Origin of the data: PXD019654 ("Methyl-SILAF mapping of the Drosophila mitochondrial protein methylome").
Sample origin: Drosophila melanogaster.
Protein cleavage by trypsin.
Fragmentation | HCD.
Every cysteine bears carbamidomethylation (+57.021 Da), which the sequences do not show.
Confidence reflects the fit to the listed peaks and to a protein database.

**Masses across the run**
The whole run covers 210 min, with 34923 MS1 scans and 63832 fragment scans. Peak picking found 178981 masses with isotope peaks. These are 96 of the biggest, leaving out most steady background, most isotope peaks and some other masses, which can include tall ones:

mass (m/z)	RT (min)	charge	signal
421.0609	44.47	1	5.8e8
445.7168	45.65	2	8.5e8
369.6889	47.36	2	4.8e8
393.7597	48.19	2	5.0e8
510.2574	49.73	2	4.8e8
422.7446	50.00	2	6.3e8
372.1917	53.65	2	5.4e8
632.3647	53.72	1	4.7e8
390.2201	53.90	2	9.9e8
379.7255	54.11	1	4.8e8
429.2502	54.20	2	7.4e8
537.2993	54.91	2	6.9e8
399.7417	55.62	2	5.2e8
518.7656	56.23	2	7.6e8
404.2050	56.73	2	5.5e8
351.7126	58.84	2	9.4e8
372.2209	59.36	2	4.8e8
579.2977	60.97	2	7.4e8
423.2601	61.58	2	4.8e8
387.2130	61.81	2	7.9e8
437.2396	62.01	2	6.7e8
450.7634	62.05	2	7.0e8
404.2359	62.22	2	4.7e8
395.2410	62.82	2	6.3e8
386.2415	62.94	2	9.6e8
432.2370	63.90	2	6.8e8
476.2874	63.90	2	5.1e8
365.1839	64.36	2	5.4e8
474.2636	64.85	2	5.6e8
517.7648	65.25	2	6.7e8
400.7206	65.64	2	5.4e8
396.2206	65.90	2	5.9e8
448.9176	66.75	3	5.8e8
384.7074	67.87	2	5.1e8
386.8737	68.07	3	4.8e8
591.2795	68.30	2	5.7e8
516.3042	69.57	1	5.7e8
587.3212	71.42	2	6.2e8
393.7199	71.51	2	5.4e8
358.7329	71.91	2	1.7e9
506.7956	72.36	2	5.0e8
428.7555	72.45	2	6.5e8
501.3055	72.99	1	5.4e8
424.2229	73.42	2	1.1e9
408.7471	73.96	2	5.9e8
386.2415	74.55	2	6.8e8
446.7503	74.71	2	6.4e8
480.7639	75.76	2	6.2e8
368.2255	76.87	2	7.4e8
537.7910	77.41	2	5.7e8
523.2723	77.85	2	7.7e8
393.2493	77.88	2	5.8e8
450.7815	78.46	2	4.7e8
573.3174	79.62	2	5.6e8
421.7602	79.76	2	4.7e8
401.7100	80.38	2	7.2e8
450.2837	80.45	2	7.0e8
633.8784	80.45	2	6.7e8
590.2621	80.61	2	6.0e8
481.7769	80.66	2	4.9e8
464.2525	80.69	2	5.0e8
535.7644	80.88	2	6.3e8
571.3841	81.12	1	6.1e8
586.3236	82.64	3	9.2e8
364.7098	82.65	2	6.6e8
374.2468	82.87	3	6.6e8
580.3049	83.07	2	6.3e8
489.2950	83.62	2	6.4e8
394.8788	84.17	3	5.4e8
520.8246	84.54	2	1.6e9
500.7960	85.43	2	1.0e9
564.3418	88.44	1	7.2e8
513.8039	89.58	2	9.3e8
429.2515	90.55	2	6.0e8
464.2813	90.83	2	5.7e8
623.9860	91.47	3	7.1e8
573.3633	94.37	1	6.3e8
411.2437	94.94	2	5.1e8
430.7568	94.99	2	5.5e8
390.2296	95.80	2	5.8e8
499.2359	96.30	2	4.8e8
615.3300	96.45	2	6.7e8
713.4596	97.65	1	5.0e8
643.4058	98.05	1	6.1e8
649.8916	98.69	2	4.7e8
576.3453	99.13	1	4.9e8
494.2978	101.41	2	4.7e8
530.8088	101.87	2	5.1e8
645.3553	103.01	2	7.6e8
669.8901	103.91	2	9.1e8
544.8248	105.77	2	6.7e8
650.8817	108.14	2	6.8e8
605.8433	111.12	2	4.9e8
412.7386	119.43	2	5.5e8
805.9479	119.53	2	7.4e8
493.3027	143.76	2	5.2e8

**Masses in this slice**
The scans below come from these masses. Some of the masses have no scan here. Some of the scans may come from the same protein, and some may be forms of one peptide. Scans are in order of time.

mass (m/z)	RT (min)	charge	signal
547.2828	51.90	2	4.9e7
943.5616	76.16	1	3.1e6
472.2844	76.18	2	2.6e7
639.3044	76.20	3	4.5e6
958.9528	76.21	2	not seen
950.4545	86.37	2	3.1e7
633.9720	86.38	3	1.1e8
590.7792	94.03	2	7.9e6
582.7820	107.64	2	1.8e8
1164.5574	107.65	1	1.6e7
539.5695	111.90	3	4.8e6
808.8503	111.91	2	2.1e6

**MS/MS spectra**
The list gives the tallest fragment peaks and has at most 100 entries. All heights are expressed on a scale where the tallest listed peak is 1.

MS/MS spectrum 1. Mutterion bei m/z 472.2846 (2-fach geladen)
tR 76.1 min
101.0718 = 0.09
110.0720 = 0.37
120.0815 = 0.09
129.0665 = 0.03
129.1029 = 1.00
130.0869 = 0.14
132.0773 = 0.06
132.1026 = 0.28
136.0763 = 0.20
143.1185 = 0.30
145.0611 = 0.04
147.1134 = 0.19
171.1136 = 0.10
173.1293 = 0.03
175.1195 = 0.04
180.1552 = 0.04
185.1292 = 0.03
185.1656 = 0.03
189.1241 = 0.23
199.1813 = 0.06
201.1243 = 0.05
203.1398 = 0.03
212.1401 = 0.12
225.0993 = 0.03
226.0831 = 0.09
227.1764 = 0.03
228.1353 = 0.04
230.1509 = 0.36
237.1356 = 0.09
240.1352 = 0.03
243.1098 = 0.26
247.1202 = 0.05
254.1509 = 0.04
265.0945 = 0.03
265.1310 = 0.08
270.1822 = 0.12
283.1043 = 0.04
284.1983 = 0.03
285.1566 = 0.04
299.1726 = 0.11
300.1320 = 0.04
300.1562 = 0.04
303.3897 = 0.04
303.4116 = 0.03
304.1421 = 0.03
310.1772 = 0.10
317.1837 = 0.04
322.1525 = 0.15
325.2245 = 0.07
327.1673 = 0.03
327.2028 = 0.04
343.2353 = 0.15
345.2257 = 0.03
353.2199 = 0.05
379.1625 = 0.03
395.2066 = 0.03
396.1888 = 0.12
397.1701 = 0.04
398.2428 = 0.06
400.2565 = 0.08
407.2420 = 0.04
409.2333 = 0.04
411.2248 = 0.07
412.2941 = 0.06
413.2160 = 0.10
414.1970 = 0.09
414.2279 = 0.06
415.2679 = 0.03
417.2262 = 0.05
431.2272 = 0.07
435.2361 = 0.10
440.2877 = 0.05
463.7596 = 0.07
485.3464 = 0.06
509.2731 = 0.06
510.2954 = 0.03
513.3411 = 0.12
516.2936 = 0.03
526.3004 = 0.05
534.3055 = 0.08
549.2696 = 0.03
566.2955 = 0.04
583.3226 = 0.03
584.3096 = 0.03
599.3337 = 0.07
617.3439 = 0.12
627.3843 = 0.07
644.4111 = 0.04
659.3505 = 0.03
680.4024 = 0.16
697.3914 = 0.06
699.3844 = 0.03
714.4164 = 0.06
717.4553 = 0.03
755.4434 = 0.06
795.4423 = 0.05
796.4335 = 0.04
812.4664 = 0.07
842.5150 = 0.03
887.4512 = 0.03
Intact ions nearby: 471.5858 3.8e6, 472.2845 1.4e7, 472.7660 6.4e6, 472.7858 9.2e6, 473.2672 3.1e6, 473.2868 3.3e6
Rank 1: TKIGINQGI
ID confidence: near certain, 99%
From: NADH dehydrogenase [ubiquinone] 1 alpha subcomplex subunit 10, mitochondrial (ND-42, P91929)
Marked peaks:
101.0718 immonium Q
132.1026 y_1+
171.1136 y_2-H2O+
189.1241 y_2+
212.1401 b_2-H2O+
230.1509 b_2+
284.1983 internal IGI
285.1566 internal GIN
299.1726 y_3-H2O+
300.1320 internal NQG
300.1562 y_3-NH3+
317.1837 y_3+
325.2245 b_3-H2O+
343.2353 b_3+
398.2428 internal IGIN
400.2565 b_4+
412.2941 internal KIGI
413.2160 y_4-H2O+
414.1970 y_4-NH3+
431.2272 y_4+
485.3464 a_5+
513.3411 b_5+
584.3096 y_6-NH3+
627.3843 b_6+
697.3914 y_7-NH3+
714.4164 y_7+
755.4434 b_7+
795.4423 b_8-NH3+
812.4664 b_8+
842.5150 y_8+

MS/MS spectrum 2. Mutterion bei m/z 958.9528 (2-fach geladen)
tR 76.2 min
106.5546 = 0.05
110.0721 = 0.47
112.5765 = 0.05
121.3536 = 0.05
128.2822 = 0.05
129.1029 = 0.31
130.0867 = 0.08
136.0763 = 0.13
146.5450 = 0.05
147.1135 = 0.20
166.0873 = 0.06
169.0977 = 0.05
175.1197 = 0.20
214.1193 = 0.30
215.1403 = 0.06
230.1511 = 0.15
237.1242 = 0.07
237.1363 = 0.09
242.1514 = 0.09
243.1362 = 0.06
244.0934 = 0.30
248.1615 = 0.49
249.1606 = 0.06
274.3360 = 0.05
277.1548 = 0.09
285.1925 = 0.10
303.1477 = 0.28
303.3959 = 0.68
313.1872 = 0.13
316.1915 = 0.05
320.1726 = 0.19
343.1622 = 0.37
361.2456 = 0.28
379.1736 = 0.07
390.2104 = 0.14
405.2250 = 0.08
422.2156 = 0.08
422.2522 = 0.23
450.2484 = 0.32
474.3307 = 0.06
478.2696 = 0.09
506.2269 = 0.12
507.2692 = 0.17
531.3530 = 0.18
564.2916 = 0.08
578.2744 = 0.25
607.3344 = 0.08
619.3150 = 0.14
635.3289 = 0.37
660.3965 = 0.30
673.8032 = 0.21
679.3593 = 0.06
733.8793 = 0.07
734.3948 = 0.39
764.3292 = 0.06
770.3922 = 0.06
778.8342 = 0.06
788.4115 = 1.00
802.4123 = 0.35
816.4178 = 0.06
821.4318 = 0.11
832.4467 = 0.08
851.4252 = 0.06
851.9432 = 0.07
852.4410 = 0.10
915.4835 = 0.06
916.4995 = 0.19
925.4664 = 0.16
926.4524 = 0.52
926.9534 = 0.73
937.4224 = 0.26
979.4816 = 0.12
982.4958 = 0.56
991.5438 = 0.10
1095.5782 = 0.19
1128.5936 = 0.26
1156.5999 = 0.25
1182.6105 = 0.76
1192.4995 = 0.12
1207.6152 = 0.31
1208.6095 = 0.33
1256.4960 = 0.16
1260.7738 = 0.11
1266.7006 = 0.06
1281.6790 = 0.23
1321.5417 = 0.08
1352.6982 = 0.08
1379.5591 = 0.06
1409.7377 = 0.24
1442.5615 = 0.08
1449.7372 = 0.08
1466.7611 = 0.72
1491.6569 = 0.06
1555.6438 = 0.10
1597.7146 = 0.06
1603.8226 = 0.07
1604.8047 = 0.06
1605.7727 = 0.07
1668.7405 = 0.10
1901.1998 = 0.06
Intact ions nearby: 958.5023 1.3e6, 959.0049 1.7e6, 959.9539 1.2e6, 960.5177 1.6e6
Rank 1: YRPGYNADM[Oxidation]GDEGLLTK as its M+1 isotope
ID confidence: near certain, 99%
From: NADH dehydrogenase [ubiquinone] 1 alpha subcomplex subunit 10, mitochondrial (ND-42, P91929)
Marked peaks:
129.1029 y_1-H2O+
130.0867 y_1-NH3+
136.0763 immonium Y
147.1135 y_1+
230.1511 y_2-H2O+
248.1615 y_2+
303.1477 b_2-NH3+
320.1726 b_2+
361.2456 y_3+
474.3307 y_4+
531.3530 y_5+
660.3965 y_6+
832.4467 y_8+
915.4835 y_9-CH4SO+
926.4524 p-CH4SO++
926.9534 p-CH4SO++ 13C
937.4224 b_8+
979.4816 y_9+
1192.4995 b_11-CH4SO+
1256.4960 b_11+
1321.5417 b_12-CH4SO+
1442.5615 b_13+
1491.6569 b_14-CH4SO+
1555.6438 b_14+
1668.7405 b_15+

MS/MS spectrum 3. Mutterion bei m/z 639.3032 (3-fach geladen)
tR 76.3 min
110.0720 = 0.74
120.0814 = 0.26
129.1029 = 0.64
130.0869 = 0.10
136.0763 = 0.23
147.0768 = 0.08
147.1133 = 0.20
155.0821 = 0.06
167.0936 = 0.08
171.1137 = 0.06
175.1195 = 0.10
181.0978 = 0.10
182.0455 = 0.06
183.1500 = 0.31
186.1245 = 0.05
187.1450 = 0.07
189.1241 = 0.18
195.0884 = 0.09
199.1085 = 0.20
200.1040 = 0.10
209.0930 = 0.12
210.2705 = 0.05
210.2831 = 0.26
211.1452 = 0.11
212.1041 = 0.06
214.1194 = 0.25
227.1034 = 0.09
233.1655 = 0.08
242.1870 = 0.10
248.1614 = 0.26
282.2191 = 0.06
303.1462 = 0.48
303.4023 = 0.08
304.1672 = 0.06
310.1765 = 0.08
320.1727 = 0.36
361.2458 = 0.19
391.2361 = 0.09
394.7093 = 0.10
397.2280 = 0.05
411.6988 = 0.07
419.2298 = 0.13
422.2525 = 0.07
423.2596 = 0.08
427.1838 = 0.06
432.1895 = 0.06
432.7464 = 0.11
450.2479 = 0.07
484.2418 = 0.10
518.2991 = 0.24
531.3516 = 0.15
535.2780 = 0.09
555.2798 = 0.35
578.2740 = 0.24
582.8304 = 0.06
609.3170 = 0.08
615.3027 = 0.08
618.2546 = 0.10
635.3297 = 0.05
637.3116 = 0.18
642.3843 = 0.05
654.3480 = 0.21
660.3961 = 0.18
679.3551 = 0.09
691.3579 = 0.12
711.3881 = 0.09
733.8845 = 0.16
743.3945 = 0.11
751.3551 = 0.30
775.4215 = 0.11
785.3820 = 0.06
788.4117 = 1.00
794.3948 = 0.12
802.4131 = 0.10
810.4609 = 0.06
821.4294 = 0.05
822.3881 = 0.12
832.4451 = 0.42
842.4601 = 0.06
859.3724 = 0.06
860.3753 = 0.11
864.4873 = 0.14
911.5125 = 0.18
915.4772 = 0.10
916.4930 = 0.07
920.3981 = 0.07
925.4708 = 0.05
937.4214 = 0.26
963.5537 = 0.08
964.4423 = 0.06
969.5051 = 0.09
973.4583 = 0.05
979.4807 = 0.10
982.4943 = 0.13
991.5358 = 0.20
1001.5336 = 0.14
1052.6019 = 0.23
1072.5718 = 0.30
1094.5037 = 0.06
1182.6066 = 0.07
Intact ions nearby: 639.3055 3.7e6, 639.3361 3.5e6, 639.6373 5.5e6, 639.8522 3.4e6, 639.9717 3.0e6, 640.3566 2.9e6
Rank 1: YRPGYNADM[Oxidation]GDEGLLTK
ID confidence: near certain, 99%
From: NADH dehydrogenase [ubiquinone] 1 alpha subcomplex subunit 10, mitochondrial (ND-42, P91929)
Marked peaks:
129.1029 y_1-H2O+
130.0869 y_1-NH3+
136.0763 immonium Y
147.1133 y_1+
248.1614 y_2+
303.1462 b_2-NH3+
320.1727 b_2+
361.2458 y_3+
411.6988 b_7++
432.1895 internal PGYN
531.3516 y_5+
609.3170 a_5+
618.2546 internal PGYNAD
637.3116 b_5+
642.3843 y_6-H2O+
660.3961 y_6+
751.3551 b_6+
775.4215 y_7+
794.3948 a_7+
822.3881 b_7+
832.4451 y_8+
915.4772 y_9-CH4SO+
920.3981 b_8-NH3+
937.4214 b_8+
979.4807 y_9+
1094.5037 y_10+
Probably mixed in: VNVHGGAVSIGHPIGMSGAR/3 at m/z 639.34, with y_1+ 175.1195, b_2+ 214.1194, b_4+ 450.2479, y_6+ 578.2740, b_7+ 635.3297, y_7+ 691.3579, y_8+ 788.4117, b_9+ 821.4294, y_9+ 925.4708, y_10+ 982.4943, b_11+ 991.5358, y_12+ 1182.6066

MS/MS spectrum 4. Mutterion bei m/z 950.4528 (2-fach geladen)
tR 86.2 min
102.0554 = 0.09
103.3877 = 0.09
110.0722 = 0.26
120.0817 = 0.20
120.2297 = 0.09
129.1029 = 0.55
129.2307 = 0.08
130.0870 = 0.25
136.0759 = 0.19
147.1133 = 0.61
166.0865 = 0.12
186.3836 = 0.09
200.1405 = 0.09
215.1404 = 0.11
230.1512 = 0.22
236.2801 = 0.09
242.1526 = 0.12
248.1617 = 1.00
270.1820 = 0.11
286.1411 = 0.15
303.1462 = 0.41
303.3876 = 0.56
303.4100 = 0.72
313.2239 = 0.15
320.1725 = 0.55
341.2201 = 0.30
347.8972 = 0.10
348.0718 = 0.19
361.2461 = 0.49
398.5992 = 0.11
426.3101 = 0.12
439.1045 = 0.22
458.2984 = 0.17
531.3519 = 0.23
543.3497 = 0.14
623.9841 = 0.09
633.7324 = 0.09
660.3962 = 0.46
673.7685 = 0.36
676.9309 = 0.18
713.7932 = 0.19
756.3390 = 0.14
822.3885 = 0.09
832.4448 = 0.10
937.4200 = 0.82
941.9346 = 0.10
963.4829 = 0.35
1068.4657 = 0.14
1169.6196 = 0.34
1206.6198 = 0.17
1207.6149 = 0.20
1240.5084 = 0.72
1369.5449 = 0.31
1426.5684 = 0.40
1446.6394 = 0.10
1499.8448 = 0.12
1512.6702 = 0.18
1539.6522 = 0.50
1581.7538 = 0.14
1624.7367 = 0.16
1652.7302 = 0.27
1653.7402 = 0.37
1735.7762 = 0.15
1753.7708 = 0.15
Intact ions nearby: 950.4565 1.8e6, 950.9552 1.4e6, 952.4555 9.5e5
Against scan 3, the neutral mass is about 16.00 Da lighter. Shared peaks include scan 3's b_7+, b_8+, y_1+, y_2+, y_3+, y_5+, y_6+ and y_8+. Moved by the same mass: that scan's y_9+ to 963.4829.
Rank 1: YRPGYNADMGDEGLLTK
ID confidence: near certain, 99%
From: NADH dehydrogenase [ubiquinone] 1 alpha subcomplex subunit 10, mitochondrial (ND-42, P91929)
Marked peaks:
102.0554 immonium E
129.1029 y_1-H2O+
130.0870 y_1-NH3+
136.0759 immonium Y
147.1133 y_1+
215.1404 internal LT
230.1512 y_2-H2O+
248.1617 y_2+
303.1462 b_2-NH3+
320.1725 b_2+
361.2461 y_3+
531.3519 y_5+
660.3962 y_6+
713.7932 b_13++
822.3885 b_7+
832.4448 y_8+
937.4200 b_8+
941.9346 p-NH3++
963.4829 y_9+
1068.4657 b_9+
1240.5084 b_11+
1369.5449 b_12+
1426.5684 b_13+
1539.6522 b_14+
1624.7367 a_15+
1652.7302 b_15+
1653.7402 b_15+ 13C
1735.7762 b_16-H2O+
1753.7708 b_16+

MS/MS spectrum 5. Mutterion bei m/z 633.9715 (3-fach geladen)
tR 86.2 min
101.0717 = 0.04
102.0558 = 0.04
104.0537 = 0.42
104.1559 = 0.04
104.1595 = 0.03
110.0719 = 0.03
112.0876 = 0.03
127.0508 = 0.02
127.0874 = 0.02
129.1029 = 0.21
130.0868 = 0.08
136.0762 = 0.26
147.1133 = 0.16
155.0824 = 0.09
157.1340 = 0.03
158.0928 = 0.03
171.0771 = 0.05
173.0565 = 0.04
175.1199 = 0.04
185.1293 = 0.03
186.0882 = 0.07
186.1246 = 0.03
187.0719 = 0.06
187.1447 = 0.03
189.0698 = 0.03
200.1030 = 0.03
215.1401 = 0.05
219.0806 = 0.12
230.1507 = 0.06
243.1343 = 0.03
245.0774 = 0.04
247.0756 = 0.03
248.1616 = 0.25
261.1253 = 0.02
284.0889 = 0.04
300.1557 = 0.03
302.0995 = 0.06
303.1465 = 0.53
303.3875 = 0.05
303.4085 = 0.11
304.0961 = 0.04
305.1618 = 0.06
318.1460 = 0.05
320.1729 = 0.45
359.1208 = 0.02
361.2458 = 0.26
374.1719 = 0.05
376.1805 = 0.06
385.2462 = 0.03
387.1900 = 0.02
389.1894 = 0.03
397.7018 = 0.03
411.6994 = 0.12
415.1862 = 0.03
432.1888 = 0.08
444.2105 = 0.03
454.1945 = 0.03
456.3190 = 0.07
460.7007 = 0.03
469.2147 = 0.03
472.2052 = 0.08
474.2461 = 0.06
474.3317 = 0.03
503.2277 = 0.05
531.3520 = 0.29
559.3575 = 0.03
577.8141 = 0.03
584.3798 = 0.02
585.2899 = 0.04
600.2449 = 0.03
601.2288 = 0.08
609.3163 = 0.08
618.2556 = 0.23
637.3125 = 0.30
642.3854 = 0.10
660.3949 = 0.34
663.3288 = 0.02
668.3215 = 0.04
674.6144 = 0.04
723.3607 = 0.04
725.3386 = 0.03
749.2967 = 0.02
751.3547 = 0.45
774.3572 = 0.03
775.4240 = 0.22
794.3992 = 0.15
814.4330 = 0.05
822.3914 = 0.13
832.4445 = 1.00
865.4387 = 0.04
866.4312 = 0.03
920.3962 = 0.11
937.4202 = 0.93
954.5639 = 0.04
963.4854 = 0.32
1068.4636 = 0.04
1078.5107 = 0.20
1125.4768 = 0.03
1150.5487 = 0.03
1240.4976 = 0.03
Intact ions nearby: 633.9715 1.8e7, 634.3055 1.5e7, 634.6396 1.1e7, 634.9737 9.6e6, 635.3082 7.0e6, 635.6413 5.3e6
Same neutral mass as scan 4, at another charge and at about the same time. Recurring here: that scan's b_9+, y_1+, y_2+, y_3+, y_5+, y_6+, y_8+ and y_9+.
Rank 1: YRPGYNADMGDEGLLTK
ID confidence: near certain, 99%
From: NADH dehydrogenase [ubiquinone] 1 alpha subcomplex subunit 10, mitochondrial (ND-42, P91929)
Marked peaks:
102.0558 immonium E
104.0537 immonium M
112.0876 immonium R-NH3
127.0874 internal PG-CO
129.1029 y_1-H2O+
130.0868 y_1-NH3+
136.0762 immonium Y
147.1133 y_1+
155.0824 internal PG
158.0928 internal NA-CO
173.0565 internal GD
186.0882 internal NA
187.0719 internal AD
187.1447 internal LT-CO
189.0698 internal MG
215.1401 internal LT
219.0806 internal DM-CO
230.1507 y_2-H2O+
245.0774 internal DE
247.0756 internal DM
248.1616 y_2+
284.0889 internal GDE-H2O
300.1557 internal EGL
302.0995 internal GDE
303.1465 b_2-NH3+
304.0961 internal DMG
318.1460 internal PGY
320.1729 b_2+
359.1208 internal GDEG
361.2458 y_3+
376.1805 b_6++
385.2462 internal GLLT
411.6994 b_7++
415.1862 internal DEGL
432.1888 internal PGYN
456.3190 y_4-H2O+
460.7007 b_8-NH3++
469.2147 b_8++
474.2461 b_4+
474.3317 y_4+
503.2277 internal PGYNA
531.3520 y_5+
609.3163 a_5+
618.2556 internal PGYNAD
637.3125 b_5+
642.3854 y_6-H2O+
660.3949 y_6+
723.3607 a_6+
751.3547 b_6+
775.4240 y_7+
794.3992 a_7+
814.4330 y_8-H2O+
822.3914 b_7+
832.4445 y_8+
920.3962 b_8-NH3+
937.4202 b_8+
963.4854 y_9+
1068.4636 b_9+
1078.5107 y_10+
1125.4768 b_10+

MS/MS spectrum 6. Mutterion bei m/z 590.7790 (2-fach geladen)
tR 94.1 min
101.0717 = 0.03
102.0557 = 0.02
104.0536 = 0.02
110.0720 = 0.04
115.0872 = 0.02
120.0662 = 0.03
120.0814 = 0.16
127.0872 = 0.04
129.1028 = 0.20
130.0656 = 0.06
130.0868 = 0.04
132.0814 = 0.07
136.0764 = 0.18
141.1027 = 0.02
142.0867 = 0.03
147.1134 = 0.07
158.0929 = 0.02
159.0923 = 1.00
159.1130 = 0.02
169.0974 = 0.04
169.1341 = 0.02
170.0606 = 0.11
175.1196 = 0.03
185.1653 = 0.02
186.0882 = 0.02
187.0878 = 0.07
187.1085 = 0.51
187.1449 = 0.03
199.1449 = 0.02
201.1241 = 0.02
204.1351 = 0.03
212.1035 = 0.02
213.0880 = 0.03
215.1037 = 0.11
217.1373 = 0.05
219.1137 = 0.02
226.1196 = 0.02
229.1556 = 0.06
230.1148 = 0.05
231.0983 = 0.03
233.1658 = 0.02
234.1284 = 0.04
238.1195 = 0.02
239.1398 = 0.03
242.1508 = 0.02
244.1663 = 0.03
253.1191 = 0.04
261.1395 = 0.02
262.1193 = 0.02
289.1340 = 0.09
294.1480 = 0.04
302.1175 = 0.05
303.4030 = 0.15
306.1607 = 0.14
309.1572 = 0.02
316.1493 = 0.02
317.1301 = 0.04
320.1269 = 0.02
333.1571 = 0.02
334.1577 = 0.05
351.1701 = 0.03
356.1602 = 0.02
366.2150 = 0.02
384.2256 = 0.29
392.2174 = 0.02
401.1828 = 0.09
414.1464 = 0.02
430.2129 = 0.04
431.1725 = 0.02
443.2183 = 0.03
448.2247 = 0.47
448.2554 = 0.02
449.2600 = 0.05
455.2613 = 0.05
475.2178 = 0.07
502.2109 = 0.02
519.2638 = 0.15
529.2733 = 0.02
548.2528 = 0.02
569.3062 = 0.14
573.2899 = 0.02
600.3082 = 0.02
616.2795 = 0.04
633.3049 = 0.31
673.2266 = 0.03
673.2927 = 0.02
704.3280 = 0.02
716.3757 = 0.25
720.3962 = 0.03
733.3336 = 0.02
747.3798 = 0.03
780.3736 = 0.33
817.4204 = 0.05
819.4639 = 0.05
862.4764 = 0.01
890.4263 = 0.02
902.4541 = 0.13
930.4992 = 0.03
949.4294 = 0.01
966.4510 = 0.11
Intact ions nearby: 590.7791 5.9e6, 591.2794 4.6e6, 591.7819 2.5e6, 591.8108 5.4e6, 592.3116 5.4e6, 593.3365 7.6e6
Rank 1: DVWFNAPGM[Oxidation]K
ID confidence: near certain, 99%
From: NADH dehydrogenase [ubiquinone] 1 alpha subcomplex subunit 10, mitochondrial (ND-42, P91929)
Marked peaks:
104.0536 immonium M
120.0814 immonium F
129.1028 y_1-H2O+
130.0868 y_1-NH3+
141.1027 internal AP-CO
147.1134 y_1+
158.0929 internal NA-CO
159.0923 immonium W
169.0974 internal AP
186.0882 internal NA
187.1085 a_2+
215.1037 b_2+
226.1196 internal APG
262.1193 internal FN
294.1480 y_2+
302.1175 internal PGM[Oxidation]
306.1607 internal WF-CO
333.1571 internal FNA
334.1577 internal WF
351.1701 y_3+
384.2256 y_4-CH4SO+
401.1828 b_3+
430.2129 y_4-H2O+
448.2247 y_4+
455.2613 y_5-CH4SO+
475.2178 y_8-NH3++
519.2638 y_5+
548.2528 b_4+
569.3062 y_6-CH4SO+
616.2795 y_6-NH3+
633.3049 y_6+
716.3757 y_7-CH4SO+
733.3336 b_6+
780.3736 y_7+
902.4541 y_8-CH4SO+
949.4294 y_8-NH3+
966.4510 y_8+

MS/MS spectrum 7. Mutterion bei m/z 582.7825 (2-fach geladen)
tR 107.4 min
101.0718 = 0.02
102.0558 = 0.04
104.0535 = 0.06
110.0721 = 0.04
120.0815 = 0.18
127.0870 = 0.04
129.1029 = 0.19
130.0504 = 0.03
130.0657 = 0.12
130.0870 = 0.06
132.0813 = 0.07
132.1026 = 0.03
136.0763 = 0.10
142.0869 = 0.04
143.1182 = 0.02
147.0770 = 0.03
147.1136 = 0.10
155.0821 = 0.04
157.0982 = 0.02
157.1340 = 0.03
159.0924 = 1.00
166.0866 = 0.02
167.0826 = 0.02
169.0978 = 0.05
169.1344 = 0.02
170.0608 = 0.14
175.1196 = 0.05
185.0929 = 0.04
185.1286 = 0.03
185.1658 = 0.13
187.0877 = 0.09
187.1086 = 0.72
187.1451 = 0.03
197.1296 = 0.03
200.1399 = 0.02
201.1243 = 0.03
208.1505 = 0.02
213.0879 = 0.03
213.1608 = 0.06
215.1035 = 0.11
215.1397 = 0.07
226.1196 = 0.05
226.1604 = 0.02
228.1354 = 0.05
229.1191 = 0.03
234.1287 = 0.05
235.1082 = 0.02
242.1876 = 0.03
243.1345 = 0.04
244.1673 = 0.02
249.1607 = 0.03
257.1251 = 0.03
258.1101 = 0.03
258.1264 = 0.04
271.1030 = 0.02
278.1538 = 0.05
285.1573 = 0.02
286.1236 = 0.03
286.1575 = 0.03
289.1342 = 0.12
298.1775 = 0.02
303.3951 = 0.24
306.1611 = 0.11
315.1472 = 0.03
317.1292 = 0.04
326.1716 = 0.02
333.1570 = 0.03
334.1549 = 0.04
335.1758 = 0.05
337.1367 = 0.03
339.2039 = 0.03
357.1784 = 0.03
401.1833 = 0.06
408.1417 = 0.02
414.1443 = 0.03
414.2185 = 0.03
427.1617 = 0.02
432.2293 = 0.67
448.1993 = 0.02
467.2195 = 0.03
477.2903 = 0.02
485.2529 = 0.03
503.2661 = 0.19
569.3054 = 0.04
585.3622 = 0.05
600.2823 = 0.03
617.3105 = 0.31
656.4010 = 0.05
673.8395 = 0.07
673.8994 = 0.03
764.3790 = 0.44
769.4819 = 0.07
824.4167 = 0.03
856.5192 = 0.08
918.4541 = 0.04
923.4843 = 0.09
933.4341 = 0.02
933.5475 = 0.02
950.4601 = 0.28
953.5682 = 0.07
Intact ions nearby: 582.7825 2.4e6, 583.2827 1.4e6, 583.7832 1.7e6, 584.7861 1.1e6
Compared with scan 6, this peptide measures about 15.99 Da lighter. Shared peaks include scan 6's b_2+, b_3+ and y_1+. Moved by the same mass: scan 6's y_2+ to 278.1538, y_3+ to 335.1758, y_4+ to 432.2293, y_5+ to 503.2661, y_6+ to 617.3105.
Rank 1: DVWFNAPGMK
ID confidence: near certain, 99%
From: NADH dehydrogenase [ubiquinone] 1 alpha subcomplex subunit 10, mitochondrial (ND-42, P91929)
Marked peaks:
104.0535 immonium M
120.0815 immonium F
127.0870 internal PG-CO
129.1029 y_1-H2O+
130.0870 y_1-NH3+
147.1136 y_1+
155.0821 internal PG
159.0924 immonium W
169.0978 internal AP
187.1086 a_2+
215.1035 b_2+
226.1196 internal APG
278.1538 y_2+
286.1236 internal PGM
286.1575 internal VW
306.1611 internal WF-CO
333.1570 internal FNA
334.1549 internal WF
335.1758 y_3+
401.1833 b_3+
414.2185 y_4-H2O+
432.2293 y_4+
448.1993 internal WFN
467.2195 y_8-NH3++
503.2661 y_5+
600.2823 y_6-NH3+
617.3105 y_6+
764.3790 y_7+
933.4341 y_8-NH3+
950.4601 y_8+

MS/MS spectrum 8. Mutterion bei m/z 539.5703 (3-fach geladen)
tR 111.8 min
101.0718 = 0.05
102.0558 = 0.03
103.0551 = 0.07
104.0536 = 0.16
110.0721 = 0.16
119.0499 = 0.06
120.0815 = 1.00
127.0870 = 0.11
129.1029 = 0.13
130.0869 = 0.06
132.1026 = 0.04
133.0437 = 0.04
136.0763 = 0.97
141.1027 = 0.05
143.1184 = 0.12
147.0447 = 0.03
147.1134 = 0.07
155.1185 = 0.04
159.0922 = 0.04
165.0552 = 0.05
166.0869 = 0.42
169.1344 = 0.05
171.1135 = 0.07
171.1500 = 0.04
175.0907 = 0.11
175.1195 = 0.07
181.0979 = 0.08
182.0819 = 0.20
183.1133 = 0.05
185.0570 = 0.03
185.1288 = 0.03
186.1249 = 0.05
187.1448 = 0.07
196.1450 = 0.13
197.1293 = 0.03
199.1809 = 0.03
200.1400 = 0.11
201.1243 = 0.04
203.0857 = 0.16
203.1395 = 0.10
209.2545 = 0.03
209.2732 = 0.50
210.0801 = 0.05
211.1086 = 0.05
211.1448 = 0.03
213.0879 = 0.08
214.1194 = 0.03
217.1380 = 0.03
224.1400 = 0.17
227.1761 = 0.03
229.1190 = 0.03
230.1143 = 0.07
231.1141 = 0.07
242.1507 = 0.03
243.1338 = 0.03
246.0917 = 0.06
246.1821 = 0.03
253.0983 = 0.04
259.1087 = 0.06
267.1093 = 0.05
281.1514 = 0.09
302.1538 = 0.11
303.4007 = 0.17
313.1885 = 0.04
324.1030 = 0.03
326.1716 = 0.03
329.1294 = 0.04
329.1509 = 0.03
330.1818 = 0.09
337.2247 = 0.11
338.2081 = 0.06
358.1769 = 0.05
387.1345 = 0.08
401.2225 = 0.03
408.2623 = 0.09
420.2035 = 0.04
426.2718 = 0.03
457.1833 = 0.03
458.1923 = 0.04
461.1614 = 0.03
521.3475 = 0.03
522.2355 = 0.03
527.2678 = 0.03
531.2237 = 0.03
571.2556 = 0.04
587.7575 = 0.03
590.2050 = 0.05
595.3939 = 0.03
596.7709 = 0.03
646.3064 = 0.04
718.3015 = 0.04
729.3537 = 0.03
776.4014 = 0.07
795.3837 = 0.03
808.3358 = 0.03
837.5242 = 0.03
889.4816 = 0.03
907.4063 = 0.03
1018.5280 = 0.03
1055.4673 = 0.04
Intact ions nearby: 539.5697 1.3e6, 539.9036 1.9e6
Rank 1: YCHEKPDLMNYF
ID confidence: very likely, 85%
From: NADH dehydrogenase [ubiquinone] 1 alpha subcomplex subunit 10, mitochondrial (ND-42, P91929)
Marked peaks:
102.0558 immonium E
104.0536 immonium M
110.0721 immonium H
120.0815 immonium F
133.0437 immonium C(cam)
136.0763 immonium Y
166.0869 y_1+
324.1030 b_2+
326.1716 internal PDL
329.1509 y_2+
457.1833 b_7-NH3++
461.1614 b_3+
522.2355 b_8++
571.2556 internal PDLMN
587.7575 b_9++
590.2050 b_4+
718.3015 b_5+

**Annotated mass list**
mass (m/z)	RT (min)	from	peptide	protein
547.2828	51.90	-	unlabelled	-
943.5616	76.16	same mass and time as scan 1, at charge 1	TKIGINQGI	ND-42
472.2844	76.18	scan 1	TKIGINQGI	ND-42
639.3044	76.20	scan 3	YRPGYNADM[Oxidation]GDEGLLTK	ND-42
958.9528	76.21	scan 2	YRPGYNADM[Oxidation]GDEGLLTK as its M+1 isotope	ND-42
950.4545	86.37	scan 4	YRPGYNADMGDEGLLTK	ND-42
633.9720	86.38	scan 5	YRPGYNADMGDEGLLTK	ND-42
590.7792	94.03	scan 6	DVWFNAPGM[Oxidation]K	ND-42
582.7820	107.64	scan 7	DVWFNAPGMK	ND-42
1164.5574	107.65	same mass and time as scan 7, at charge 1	DVWFNAPGMK	ND-42
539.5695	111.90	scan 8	YCHEKPDLMNYF	ND-42
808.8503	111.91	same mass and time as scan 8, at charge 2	YCHEKPDLMNYF	ND-42

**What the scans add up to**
- Scans 1, 2, 3, 4, 5, 6, 7 and 8: 4 peptides of NADH dehydrogenase [ubiquinone] 1 alpha subcomplex subunit 10, mitochondrial (ND-42, P91929). These scans cover residues 339-350 and 372-407 of its 407 residues.